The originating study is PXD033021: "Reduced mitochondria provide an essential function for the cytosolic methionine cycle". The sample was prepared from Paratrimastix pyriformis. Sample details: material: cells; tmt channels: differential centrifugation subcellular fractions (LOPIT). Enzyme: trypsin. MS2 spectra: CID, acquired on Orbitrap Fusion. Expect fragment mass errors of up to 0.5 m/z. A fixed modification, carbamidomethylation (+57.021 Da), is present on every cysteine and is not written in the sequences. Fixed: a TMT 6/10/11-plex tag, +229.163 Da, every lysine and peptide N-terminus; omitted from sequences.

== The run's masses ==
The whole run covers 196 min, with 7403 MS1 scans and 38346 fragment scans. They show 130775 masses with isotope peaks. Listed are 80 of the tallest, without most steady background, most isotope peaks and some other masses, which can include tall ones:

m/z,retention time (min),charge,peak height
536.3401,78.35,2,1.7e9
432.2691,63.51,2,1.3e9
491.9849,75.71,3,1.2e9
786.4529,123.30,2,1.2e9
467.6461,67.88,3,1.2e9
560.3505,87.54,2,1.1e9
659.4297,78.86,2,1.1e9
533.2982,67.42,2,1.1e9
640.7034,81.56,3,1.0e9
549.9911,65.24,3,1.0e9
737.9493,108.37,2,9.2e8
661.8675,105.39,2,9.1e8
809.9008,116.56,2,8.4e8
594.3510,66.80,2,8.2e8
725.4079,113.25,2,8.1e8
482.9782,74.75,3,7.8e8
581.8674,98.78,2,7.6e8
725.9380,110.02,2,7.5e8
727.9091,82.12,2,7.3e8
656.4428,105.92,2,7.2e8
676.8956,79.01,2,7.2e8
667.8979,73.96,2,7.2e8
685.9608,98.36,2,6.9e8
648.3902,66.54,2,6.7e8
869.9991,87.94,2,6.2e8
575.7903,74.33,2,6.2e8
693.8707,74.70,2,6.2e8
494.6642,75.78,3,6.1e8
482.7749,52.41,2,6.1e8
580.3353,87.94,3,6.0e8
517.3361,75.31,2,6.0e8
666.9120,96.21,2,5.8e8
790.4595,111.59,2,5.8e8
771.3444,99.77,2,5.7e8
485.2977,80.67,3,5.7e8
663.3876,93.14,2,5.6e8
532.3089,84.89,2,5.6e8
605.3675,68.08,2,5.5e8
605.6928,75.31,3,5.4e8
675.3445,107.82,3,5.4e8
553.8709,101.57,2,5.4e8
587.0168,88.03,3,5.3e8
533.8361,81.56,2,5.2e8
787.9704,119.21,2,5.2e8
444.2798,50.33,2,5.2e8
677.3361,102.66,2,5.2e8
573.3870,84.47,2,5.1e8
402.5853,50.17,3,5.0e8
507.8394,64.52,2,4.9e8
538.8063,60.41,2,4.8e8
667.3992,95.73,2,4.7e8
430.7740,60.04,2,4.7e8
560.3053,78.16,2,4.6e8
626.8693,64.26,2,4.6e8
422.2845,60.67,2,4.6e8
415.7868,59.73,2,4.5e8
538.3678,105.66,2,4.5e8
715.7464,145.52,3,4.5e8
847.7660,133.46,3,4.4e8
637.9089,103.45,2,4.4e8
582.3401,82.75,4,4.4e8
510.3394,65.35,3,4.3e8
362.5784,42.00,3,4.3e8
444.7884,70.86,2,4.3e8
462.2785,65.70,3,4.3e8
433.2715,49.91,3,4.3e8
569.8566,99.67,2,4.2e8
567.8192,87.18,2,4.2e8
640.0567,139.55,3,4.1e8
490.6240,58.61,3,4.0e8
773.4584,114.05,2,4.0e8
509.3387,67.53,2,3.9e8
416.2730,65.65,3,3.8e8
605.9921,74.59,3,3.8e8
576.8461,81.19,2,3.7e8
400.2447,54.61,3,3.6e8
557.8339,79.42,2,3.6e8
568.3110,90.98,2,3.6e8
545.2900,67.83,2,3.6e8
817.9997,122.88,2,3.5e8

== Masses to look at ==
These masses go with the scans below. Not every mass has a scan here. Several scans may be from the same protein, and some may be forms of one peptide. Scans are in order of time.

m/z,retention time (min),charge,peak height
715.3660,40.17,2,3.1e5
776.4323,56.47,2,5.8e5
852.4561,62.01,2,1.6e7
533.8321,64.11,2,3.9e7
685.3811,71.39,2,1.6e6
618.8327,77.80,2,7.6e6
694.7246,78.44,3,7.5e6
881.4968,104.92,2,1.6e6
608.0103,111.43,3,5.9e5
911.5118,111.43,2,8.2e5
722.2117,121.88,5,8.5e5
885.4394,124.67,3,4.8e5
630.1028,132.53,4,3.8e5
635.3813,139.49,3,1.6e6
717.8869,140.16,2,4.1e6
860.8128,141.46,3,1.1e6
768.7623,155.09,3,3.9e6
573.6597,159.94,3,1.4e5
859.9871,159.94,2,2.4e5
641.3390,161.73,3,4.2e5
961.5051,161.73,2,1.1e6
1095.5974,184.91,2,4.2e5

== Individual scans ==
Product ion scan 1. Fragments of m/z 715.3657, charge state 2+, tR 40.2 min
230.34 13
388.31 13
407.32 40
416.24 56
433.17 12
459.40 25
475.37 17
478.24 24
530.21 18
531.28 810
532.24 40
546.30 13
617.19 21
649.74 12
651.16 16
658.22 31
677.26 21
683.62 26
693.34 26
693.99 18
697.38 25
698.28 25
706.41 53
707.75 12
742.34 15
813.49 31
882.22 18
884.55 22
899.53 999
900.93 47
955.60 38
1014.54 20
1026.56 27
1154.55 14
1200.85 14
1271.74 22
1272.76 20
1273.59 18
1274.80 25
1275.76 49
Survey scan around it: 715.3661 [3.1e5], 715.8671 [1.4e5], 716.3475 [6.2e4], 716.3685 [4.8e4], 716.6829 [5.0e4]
Proposed peptide: GEDPNAAAAQTR
Match confidence: almost certain
Lower-ranked matches: -
Fragment assignments:
388.31	a2
416.24	b2
475.37	y4
531.28	b3
532.24	b3 iso1
546.30	y5
706.41	parent-H2O++
813.49	b6
884.55	b7
899.53	y9
955.60	b8
1014.54	y10
1026.56	b9

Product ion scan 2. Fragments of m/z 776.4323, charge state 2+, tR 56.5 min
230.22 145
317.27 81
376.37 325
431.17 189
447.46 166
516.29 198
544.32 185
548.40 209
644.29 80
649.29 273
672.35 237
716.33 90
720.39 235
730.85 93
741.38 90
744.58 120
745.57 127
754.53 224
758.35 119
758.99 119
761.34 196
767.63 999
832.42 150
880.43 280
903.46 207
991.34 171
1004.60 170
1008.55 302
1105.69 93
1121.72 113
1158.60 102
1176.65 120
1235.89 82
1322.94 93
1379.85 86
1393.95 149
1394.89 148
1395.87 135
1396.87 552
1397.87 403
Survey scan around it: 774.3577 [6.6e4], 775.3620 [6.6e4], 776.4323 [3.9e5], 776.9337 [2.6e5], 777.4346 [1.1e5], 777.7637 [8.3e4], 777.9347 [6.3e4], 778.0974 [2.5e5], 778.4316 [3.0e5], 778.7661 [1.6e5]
Proposed peptide: SNIQCATTAK
Match confidence: almost certain
Lower-ranked matches: -
Fragment assignments:
317.27	b1
376.37	y1
431.17	b2
447.46	y2
516.29	a3
544.32	b3
548.40	y3
644.29	a4
649.29	y4
672.35	b4
720.39	y5
767.63	parent-H2O++
832.42	b5
880.43	y6
903.46	b6
1004.60	b7
1008.55	y7
1105.69	b8
1121.72	y8
1158.60	b9-H2O
1176.65	b9

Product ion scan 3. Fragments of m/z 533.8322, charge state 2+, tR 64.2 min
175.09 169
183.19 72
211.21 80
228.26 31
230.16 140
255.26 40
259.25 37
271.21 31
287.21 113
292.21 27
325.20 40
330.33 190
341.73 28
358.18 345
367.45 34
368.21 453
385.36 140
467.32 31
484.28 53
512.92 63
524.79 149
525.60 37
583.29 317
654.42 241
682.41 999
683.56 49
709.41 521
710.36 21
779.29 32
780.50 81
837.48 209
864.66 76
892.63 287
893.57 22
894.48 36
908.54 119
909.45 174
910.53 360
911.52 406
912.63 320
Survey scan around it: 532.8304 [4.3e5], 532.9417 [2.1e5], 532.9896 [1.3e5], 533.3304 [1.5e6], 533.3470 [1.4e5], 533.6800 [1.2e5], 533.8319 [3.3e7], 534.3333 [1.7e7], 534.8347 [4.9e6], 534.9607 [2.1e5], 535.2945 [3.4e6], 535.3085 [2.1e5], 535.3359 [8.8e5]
Proposed peptide: GAPQVPIR
Match confidence: almost certain
Lower-ranked matches: -
Fragment assignments:
175.09	y1
259.25	a1
271.21	y2-NH3
287.21	b1
330.33	a2
358.18	b2
368.21	y3-NH3
385.36	y3
467.32	y4-NH3
484.28	y4
524.79	parent-H2O++
583.29	b4
654.42	a5
682.41	b5
683.56	b5 iso1
709.41	y6
710.36	y6 iso1
780.50	y7
892.63	b7
893.57	b7 iso1

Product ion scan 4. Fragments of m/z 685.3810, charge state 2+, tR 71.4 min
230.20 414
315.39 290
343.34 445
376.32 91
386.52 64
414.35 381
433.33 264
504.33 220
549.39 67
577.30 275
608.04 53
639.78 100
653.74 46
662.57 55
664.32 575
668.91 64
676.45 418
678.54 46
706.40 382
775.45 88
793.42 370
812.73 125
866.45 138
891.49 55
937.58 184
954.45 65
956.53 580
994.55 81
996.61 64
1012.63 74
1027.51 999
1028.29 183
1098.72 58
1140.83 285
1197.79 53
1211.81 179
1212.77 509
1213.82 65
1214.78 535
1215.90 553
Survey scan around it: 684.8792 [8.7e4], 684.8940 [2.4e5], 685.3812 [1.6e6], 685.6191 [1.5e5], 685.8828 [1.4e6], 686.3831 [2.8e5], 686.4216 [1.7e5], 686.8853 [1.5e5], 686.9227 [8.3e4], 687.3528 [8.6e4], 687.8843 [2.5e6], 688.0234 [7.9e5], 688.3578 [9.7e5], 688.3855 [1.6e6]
Proposed peptide: IAYECAGK
Match confidence: almost certain
Lower-ranked matches: -
Fragment assignments:
315.39	a1
343.34	b1
376.32	y1
386.52	a2
414.35	b2
433.33	y2
504.33	y3
549.39	a3
577.30	b3
664.32	y4
676.45	parent-H2O++
678.54	a4
706.40	b4
775.45	y5-H2O
793.42	y5
866.45	b5
937.58	b6
956.53	y6
994.55	b7
1027.51	y7

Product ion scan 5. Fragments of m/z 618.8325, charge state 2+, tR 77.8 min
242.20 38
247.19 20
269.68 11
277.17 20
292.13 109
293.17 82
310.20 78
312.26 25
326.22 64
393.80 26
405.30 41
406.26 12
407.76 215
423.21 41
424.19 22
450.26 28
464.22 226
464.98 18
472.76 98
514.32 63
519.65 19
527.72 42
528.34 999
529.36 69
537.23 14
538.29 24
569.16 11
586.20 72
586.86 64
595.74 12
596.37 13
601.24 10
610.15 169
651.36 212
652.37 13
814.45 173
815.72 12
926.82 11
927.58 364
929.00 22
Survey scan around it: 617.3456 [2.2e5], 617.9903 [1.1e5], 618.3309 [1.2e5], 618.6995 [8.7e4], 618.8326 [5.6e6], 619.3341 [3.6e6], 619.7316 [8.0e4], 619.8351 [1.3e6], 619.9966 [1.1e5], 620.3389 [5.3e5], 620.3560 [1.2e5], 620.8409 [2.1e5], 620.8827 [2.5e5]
Proposed peptide: GHNIYLQY
Match confidence: almost certain
Lower-ranked matches: -
Fragment assignments:
292.13	y2-H2O
310.20	y2
326.22	b4++
405.30	y3-H2O
407.76	b5++
423.21	y3
464.22	b6++
528.34	b7++
538.29	b3
586.20	y4
610.15	parent-H2O++
651.36	b4
652.37	b4 iso1
814.45	b5
927.58	b6

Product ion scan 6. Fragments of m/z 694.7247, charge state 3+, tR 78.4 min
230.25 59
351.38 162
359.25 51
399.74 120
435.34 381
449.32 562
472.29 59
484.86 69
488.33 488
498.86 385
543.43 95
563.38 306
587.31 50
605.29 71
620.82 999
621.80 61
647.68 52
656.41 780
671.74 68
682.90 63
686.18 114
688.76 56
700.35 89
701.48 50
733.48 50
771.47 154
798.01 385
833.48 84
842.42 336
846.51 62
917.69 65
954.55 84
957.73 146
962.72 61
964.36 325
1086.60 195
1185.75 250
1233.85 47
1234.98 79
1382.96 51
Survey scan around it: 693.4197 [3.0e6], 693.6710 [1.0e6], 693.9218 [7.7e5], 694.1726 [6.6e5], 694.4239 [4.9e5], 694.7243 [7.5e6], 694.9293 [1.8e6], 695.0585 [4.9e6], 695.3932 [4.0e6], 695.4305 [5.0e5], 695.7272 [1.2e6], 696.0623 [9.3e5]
Proposed peptide: KNPVVEDAAPDALER
Match confidence: almost certain
Lower-ranked matches: -
Fragment assignments:
351.38	b2++
399.74	b3++
449.32	b4++
488.33	y4
498.86	b5++
563.38	b6++
587.31	b1
620.82	b7++
647.68	b8-H2O++
656.41	b8++
688.76	parent-H2O+++
700.35	y6
771.47	y7
798.01	b11++
833.48	b12++
842.42	y8
954.55	b14++
957.73	y9
1086.60	y10
1185.75	y11
1382.96	b9

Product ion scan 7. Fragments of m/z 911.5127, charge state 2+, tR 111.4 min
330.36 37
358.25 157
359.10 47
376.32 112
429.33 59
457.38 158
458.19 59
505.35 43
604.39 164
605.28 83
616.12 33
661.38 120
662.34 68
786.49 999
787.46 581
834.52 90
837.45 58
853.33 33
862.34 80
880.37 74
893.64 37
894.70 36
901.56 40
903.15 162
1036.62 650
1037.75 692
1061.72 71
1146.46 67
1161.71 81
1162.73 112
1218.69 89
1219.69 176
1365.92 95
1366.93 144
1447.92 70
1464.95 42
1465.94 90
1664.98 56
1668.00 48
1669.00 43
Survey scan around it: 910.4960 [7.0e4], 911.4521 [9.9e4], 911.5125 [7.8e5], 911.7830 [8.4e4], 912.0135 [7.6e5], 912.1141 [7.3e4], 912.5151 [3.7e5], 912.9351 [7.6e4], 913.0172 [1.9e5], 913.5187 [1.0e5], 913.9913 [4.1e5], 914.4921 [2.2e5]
Proposed peptide: QVFGPYDPALEK
Match confidence: almost certain
Lower-ranked matches: -
Fragment assignments:
330.36	a1
358.25	b1
359.10	b1 iso1
376.32	y1
429.33	a2
457.38	b2
458.19	b2 iso1
505.35	y2
604.39	b3
605.28	b3 iso1
661.38	b4
662.34	b4 iso1
786.49	y5
787.46	y5 iso1
893.64	a6
901.56	y6
1036.62	b7
1161.71	y8
1218.69	y9
1365.92	y10
1447.92	y11-NH3
1464.95	y11

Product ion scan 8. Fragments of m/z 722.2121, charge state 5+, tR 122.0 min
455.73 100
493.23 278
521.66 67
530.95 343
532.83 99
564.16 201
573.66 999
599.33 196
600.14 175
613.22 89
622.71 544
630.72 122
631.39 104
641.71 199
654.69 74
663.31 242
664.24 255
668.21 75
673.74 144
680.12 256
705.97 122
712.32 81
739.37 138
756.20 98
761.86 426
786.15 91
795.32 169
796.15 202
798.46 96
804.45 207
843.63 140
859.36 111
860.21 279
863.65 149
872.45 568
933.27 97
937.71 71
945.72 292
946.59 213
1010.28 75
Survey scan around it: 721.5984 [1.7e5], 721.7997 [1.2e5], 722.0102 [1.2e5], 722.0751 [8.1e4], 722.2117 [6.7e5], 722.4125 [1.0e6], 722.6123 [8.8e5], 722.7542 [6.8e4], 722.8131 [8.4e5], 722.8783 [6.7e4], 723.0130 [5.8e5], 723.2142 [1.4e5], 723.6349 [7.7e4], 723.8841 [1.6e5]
Proposed peptide: ILHNKPMALIQFGDNMQANTALTHLK
Match confidence: more likely than not
Lower-ranked matches: -
Fragment assignments:
532.83	b5++
599.33	y9++
761.86	b16+++
786.15	y12++
843.63	y13++
872.45	y14++
933.27	b12++
945.72	y15++
1010.28	b14-H2O++

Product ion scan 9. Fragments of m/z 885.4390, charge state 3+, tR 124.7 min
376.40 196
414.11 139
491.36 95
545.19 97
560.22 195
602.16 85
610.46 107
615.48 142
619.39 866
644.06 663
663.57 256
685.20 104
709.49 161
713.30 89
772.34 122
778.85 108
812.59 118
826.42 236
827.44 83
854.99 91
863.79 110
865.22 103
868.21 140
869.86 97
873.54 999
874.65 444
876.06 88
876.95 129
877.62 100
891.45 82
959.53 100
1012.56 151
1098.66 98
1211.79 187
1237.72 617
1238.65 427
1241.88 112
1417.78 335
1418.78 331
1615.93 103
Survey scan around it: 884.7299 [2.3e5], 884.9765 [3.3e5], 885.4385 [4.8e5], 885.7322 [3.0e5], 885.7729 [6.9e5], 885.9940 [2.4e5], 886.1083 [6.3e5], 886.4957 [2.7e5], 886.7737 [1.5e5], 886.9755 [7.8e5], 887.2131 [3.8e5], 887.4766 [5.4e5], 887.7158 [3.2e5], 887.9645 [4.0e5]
Proposed peptide: TPAFQVPQMGMPQGEYGN(+0.98)DK
Match confidence: highly likely
Lower-ranked matches: -
Fragment assignments:
376.40	y1
414.11	y5++
491.36	y2
615.48	b9++
619.39	y9++
644.06	b10++
663.57	y4
685.20	y10++
709.49	b11++
713.30	y11++
778.85	y12++
826.42	y5
827.44	y5 iso1
873.54	b6
874.65	b6 iso1
891.45	y14++
1012.56	y7
1098.66	b8
1211.79	b9-H2O
1237.72	y9
1238.65	y9 iso1
1417.78	b11
1418.78	b11 iso1

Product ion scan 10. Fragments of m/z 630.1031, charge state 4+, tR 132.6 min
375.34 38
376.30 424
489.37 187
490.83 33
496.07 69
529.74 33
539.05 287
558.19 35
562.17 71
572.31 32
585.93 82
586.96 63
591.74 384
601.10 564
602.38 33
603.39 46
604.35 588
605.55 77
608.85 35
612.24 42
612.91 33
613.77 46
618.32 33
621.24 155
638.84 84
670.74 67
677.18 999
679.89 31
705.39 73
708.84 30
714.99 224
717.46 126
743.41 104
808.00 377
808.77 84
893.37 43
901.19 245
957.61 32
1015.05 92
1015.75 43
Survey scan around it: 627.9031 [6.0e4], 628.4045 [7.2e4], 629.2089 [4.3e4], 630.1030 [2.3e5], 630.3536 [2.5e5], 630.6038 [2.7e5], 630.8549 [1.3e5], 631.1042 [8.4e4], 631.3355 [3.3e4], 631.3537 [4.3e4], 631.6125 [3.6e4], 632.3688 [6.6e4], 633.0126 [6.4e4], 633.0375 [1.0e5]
Proposed peptide: VPGHTDVAHTIQEWLDIK
Match confidence: highly likely
Lower-ranked matches: -
Fragment assignments:
376.30	y1
489.37	y2
539.05	b13+++
572.31	b9++
601.10	b14+++
602.38	b4-H2O
604.35	y3
605.55	y3 iso1
638.84	b15+++
677.18	b16+++
714.99	b17+++
717.46	y4
743.41	b12++
808.00	b13++
901.19	b14++
957.61	b15++
1015.05	b16++

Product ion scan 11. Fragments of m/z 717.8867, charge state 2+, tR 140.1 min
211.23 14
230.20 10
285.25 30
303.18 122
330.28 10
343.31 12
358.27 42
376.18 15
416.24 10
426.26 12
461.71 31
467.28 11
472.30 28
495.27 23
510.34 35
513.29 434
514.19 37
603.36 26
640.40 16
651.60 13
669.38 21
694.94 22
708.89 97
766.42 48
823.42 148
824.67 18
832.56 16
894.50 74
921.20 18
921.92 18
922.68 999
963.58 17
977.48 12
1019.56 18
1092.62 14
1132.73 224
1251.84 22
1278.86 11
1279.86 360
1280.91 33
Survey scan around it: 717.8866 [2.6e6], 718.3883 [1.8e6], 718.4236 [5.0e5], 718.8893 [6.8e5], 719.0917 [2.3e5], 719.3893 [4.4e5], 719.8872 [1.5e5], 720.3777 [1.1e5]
Proposed peptide: IEMYGVPLFH
Match confidence: almost certain
Lower-ranked matches: -
Fragment assignments:
285.25	y2-H2O
303.18	y2
343.31	b1
416.24	y3
472.30	b2
495.27	y4-H2O
513.29	y4
514.19	y4 iso1
603.36	b3
669.38	y6
708.89	parent-H2O++
766.42	b4
823.42	b5
894.50	a6
922.68	b6
1019.56	b7
1132.73	b8
1251.84	a9
1279.86	b9
1280.91	b9 iso1

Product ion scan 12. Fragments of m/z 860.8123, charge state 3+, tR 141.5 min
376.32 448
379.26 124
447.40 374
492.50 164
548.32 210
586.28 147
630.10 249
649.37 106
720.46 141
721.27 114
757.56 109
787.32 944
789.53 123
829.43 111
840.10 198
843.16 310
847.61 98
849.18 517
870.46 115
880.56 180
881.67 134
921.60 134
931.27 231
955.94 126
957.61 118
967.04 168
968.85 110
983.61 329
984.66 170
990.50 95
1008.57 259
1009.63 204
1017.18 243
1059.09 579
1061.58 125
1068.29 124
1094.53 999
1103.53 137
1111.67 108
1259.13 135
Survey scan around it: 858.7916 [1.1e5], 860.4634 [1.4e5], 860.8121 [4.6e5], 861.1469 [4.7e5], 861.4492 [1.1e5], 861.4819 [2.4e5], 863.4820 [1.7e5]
Compared with scan 2, the neutral mass is about 1028.57 Da heavier. Recurring here: that scan's y1, y2, y3, y4, y5, y6 and y7.
Proposed peptide: SAGLQALIQFSNIQCATTAK
Match confidence: almost certain
Lower-ranked matches: -
Fragment assignments:
376.32	y1
379.26	b6++
447.40	y2
492.50	b8++
548.32	y3
630.10	b10++
649.37	y4
720.46	y5
757.56	b6
787.32	b13++
870.46	b7
880.56	y6
931.27	b15++
957.61	b16-H2O++
983.61	b8
984.66	b8 iso1
990.50	y7-H2O
1008.57	y7
1009.63	y7 iso1
1017.18	b17++
1111.67	b9

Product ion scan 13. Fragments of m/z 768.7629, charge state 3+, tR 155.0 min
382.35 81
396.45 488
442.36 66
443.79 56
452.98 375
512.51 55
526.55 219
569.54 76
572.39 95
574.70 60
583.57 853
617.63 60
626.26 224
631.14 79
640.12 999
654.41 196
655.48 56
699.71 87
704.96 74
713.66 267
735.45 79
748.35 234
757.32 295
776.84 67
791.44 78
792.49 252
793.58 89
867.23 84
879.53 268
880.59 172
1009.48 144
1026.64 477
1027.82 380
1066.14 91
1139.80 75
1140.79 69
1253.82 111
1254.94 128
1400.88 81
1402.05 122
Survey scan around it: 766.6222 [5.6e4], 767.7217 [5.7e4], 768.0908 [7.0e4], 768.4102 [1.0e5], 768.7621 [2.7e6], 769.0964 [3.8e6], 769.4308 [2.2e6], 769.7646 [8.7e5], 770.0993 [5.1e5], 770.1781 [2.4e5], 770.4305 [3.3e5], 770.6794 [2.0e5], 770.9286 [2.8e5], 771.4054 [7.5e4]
Proposed peptide: VIPDHLFNIFSGYGNIIR
Match confidence: almost certain
Lower-ranked matches: -
Fragment assignments:
396.45	b5++
442.36	b2
452.98	b6++
526.55	b7++
572.39	y5
583.57	b8++
631.14	b9-H2O++
640.12	b9++
654.41	b4
655.48	b4 iso1
713.66	b10++
735.45	y6
757.32	b11++ or y13++
791.44	b5
792.49	y7
793.58	y7 iso1
867.23	b13++
879.53	y8
880.59	y8 iso1
1009.48	b16++ or y9-NH3
1026.64	y9
1027.82	y9 iso1
1139.80	y10
1253.82	y11
1400.88	y12

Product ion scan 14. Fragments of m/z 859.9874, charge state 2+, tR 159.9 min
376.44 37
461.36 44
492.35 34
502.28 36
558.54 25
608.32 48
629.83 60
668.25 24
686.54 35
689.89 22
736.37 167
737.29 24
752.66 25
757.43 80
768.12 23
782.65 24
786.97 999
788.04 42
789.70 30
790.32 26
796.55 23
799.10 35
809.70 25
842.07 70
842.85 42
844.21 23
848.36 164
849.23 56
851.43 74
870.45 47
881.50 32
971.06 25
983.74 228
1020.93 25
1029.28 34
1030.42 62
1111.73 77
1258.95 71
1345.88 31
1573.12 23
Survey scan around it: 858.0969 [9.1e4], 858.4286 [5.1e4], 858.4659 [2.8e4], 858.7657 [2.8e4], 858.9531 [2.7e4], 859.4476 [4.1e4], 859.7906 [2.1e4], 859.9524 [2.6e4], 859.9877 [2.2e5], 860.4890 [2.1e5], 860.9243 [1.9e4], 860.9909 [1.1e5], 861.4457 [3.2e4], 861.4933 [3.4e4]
Compared with scan 12, the neutral mass is about 861.45 Da lighter. Recurring here: scan 12's b6, b7, b8 and b9.
Proposed peptide: SAGLQALIQFSNIQ
Match confidence: almost certain
Lower-ranked matches: -
Fragment assignments:
461.36	y4
558.54	b4
608.32	y5
668.25	b5-H2O
686.54	b5
736.37	y6
737.29	y6 iso1
757.43	b6
870.45	b7
983.74	b8
1111.73	b9
1258.95	b10
1345.88	b11
1573.12	b13

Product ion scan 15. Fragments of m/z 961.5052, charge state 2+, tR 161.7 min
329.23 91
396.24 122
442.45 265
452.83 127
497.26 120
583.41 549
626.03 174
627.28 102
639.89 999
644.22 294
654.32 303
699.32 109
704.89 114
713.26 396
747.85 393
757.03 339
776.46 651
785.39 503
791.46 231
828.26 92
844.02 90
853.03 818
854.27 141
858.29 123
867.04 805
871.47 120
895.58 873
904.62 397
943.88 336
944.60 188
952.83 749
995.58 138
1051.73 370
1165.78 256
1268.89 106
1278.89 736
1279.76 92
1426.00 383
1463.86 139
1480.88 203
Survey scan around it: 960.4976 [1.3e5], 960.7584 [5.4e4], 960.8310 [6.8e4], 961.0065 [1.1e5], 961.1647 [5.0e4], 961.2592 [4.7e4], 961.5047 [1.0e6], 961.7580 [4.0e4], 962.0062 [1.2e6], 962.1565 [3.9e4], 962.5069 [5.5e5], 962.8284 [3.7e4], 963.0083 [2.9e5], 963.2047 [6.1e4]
Compared with scan 13, this peptide measures about 382.27 Da lighter. The peaks in common include scan 13's b2, b4, b5, b8++, b9++ and b13++. Moved by the same mass: that scan's y8 to 497.26 (y5 here), y9 to 644.22 (y6 here), y11 to 871.47 (y8 here).
Proposed peptide: VIPDHLFNIFSGYGN
Match confidence: almost certain
Lower-ranked matches: -
Fragment assignments:
329.23	b1
442.45	b2
497.26	y5
583.41	b8++
626.03	y11-H2O++
627.28	y6-NH3
639.89	b9++
644.22	y6
654.32	b4
791.46	b5
867.04	b13++
871.47	y8
895.58	b14++
904.62	b6
952.83	parent-H2O++
1051.73	b7
1165.78	b8
1268.89	y11
1278.89	b9
1279.76	b9 iso1
1426.00	b10
1463.86	y13-NH3
1480.88	y13

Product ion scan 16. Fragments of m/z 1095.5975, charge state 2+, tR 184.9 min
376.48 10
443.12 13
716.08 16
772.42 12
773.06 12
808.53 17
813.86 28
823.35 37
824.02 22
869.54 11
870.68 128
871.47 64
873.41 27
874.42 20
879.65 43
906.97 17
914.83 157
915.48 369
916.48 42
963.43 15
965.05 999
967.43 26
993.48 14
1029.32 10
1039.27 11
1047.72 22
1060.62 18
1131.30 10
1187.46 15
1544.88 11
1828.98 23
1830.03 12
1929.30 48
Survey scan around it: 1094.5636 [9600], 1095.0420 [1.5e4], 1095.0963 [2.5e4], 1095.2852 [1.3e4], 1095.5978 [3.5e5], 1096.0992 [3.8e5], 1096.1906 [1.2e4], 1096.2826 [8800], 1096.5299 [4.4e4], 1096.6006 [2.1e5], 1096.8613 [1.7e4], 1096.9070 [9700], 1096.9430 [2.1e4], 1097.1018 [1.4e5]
Proposed peptide: NVTTDISQNDILTLAVPF
Match confidence: about even
Lower-ranked matches: -
Fragment assignments:
914.83	y17-H2O++ or b15++

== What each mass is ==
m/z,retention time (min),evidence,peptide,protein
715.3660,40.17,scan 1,GEDPNAAAAQTR,UPF0769 protein C21orf59 (A0ABQ8UFH2)
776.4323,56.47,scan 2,SNIQCATTAK,Polypyrimidine tract-binding protein 3 (A0ABQ8USK8)
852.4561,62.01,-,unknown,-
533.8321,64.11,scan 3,GAPQVPIR,Polypyrimidine tract-binding protein 3 (A0ABQ8USK8)
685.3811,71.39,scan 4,IAYECAGK,Ribosomal protein L28 (A0ABQ8UG46)
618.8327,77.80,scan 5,GHNIYLQY,Polypyrimidine tract-binding protein 3 (A0ABQ8USK8)
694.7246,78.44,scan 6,KNPVVEDAAPDALER,UPF0769 protein C21orf59 (A0ABQ8UFH2)
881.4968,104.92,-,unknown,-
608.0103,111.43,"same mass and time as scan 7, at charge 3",QVFGPYDPALEK,Polypyrimidine tract-binding protein 3 (A0ABQ8USK8)
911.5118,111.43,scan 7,QVFGPYDPALEK,Polypyrimidine tract-binding protein 3 (A0ABQ8USK8)
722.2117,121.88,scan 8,ILHNKPMALIQFGDNMQANTALTHLK (uncertain),"Polypyrimidine tract-binding protein 3 (A0ABQ8USK8), if the peptide is right"
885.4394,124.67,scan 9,TPAFQVPQMGMPQGEYGN(+0.98)DK,Polypyrimidine tract-binding protein 3 (A0ABQ8USK8)
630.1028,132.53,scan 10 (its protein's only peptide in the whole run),VPGHTDVAHTIQEWLDIK,Uncharacterized protein (A0ABQ8ULK0) (rests on one peptide)
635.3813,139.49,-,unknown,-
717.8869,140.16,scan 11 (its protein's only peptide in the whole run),IEMYGVPLFH,Aldose reductase A (A0ABQ8UHV1) (rests on one peptide)
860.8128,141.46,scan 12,SAGLQALIQFSNIQCATTAK,Polypyrimidine tract-binding protein 3 (A0ABQ8USK8)
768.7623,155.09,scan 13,VIPDHLFNIFSGYGNIIR,Polypyrimidine tract-binding protein 3 (A0ABQ8USK8)
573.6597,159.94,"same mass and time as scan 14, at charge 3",SAGLQALIQFSNIQ,Polypyrimidine tract-binding protein 3 (A0ABQ8USK8)
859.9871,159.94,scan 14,SAGLQALIQFSNIQ,Polypyrimidine tract-binding protein 3 (A0ABQ8USK8)
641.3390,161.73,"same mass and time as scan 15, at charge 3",VIPDHLFNIFSGYGN,Polypyrimidine tract-binding protein 3 (A0ABQ8USK8)
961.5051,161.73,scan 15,VIPDHLFNIFSGYGN,Polypyrimidine tract-binding protein 3 (A0ABQ8USK8)
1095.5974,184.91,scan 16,NVTTDISQNDILTLAVPF (uncertain),"Polypyrimidine tract-binding protein 3 (A0ABQ8USK8), if the peptide is right"

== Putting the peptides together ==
- Scans 1 and 6: 2 peptides of UPF0769 protein C21orf59 (PAPYR_7799, A0ABQ8UFH2). These scans cover residues 104-118 and 185-196 of its 657 residues.
- Scans 2, 3, 5, 7, 9, 12, 13, 14 and 15: 9 peptides of Polypyrimidine tract-binding protein 3 (PAPYR_3350, A0ABQ8USK8). These scans cover residues 82-97, 139-150, 157-176, 224-243 and 255-272 of its 1048 residues. Scans 8 and 16 may belong here too.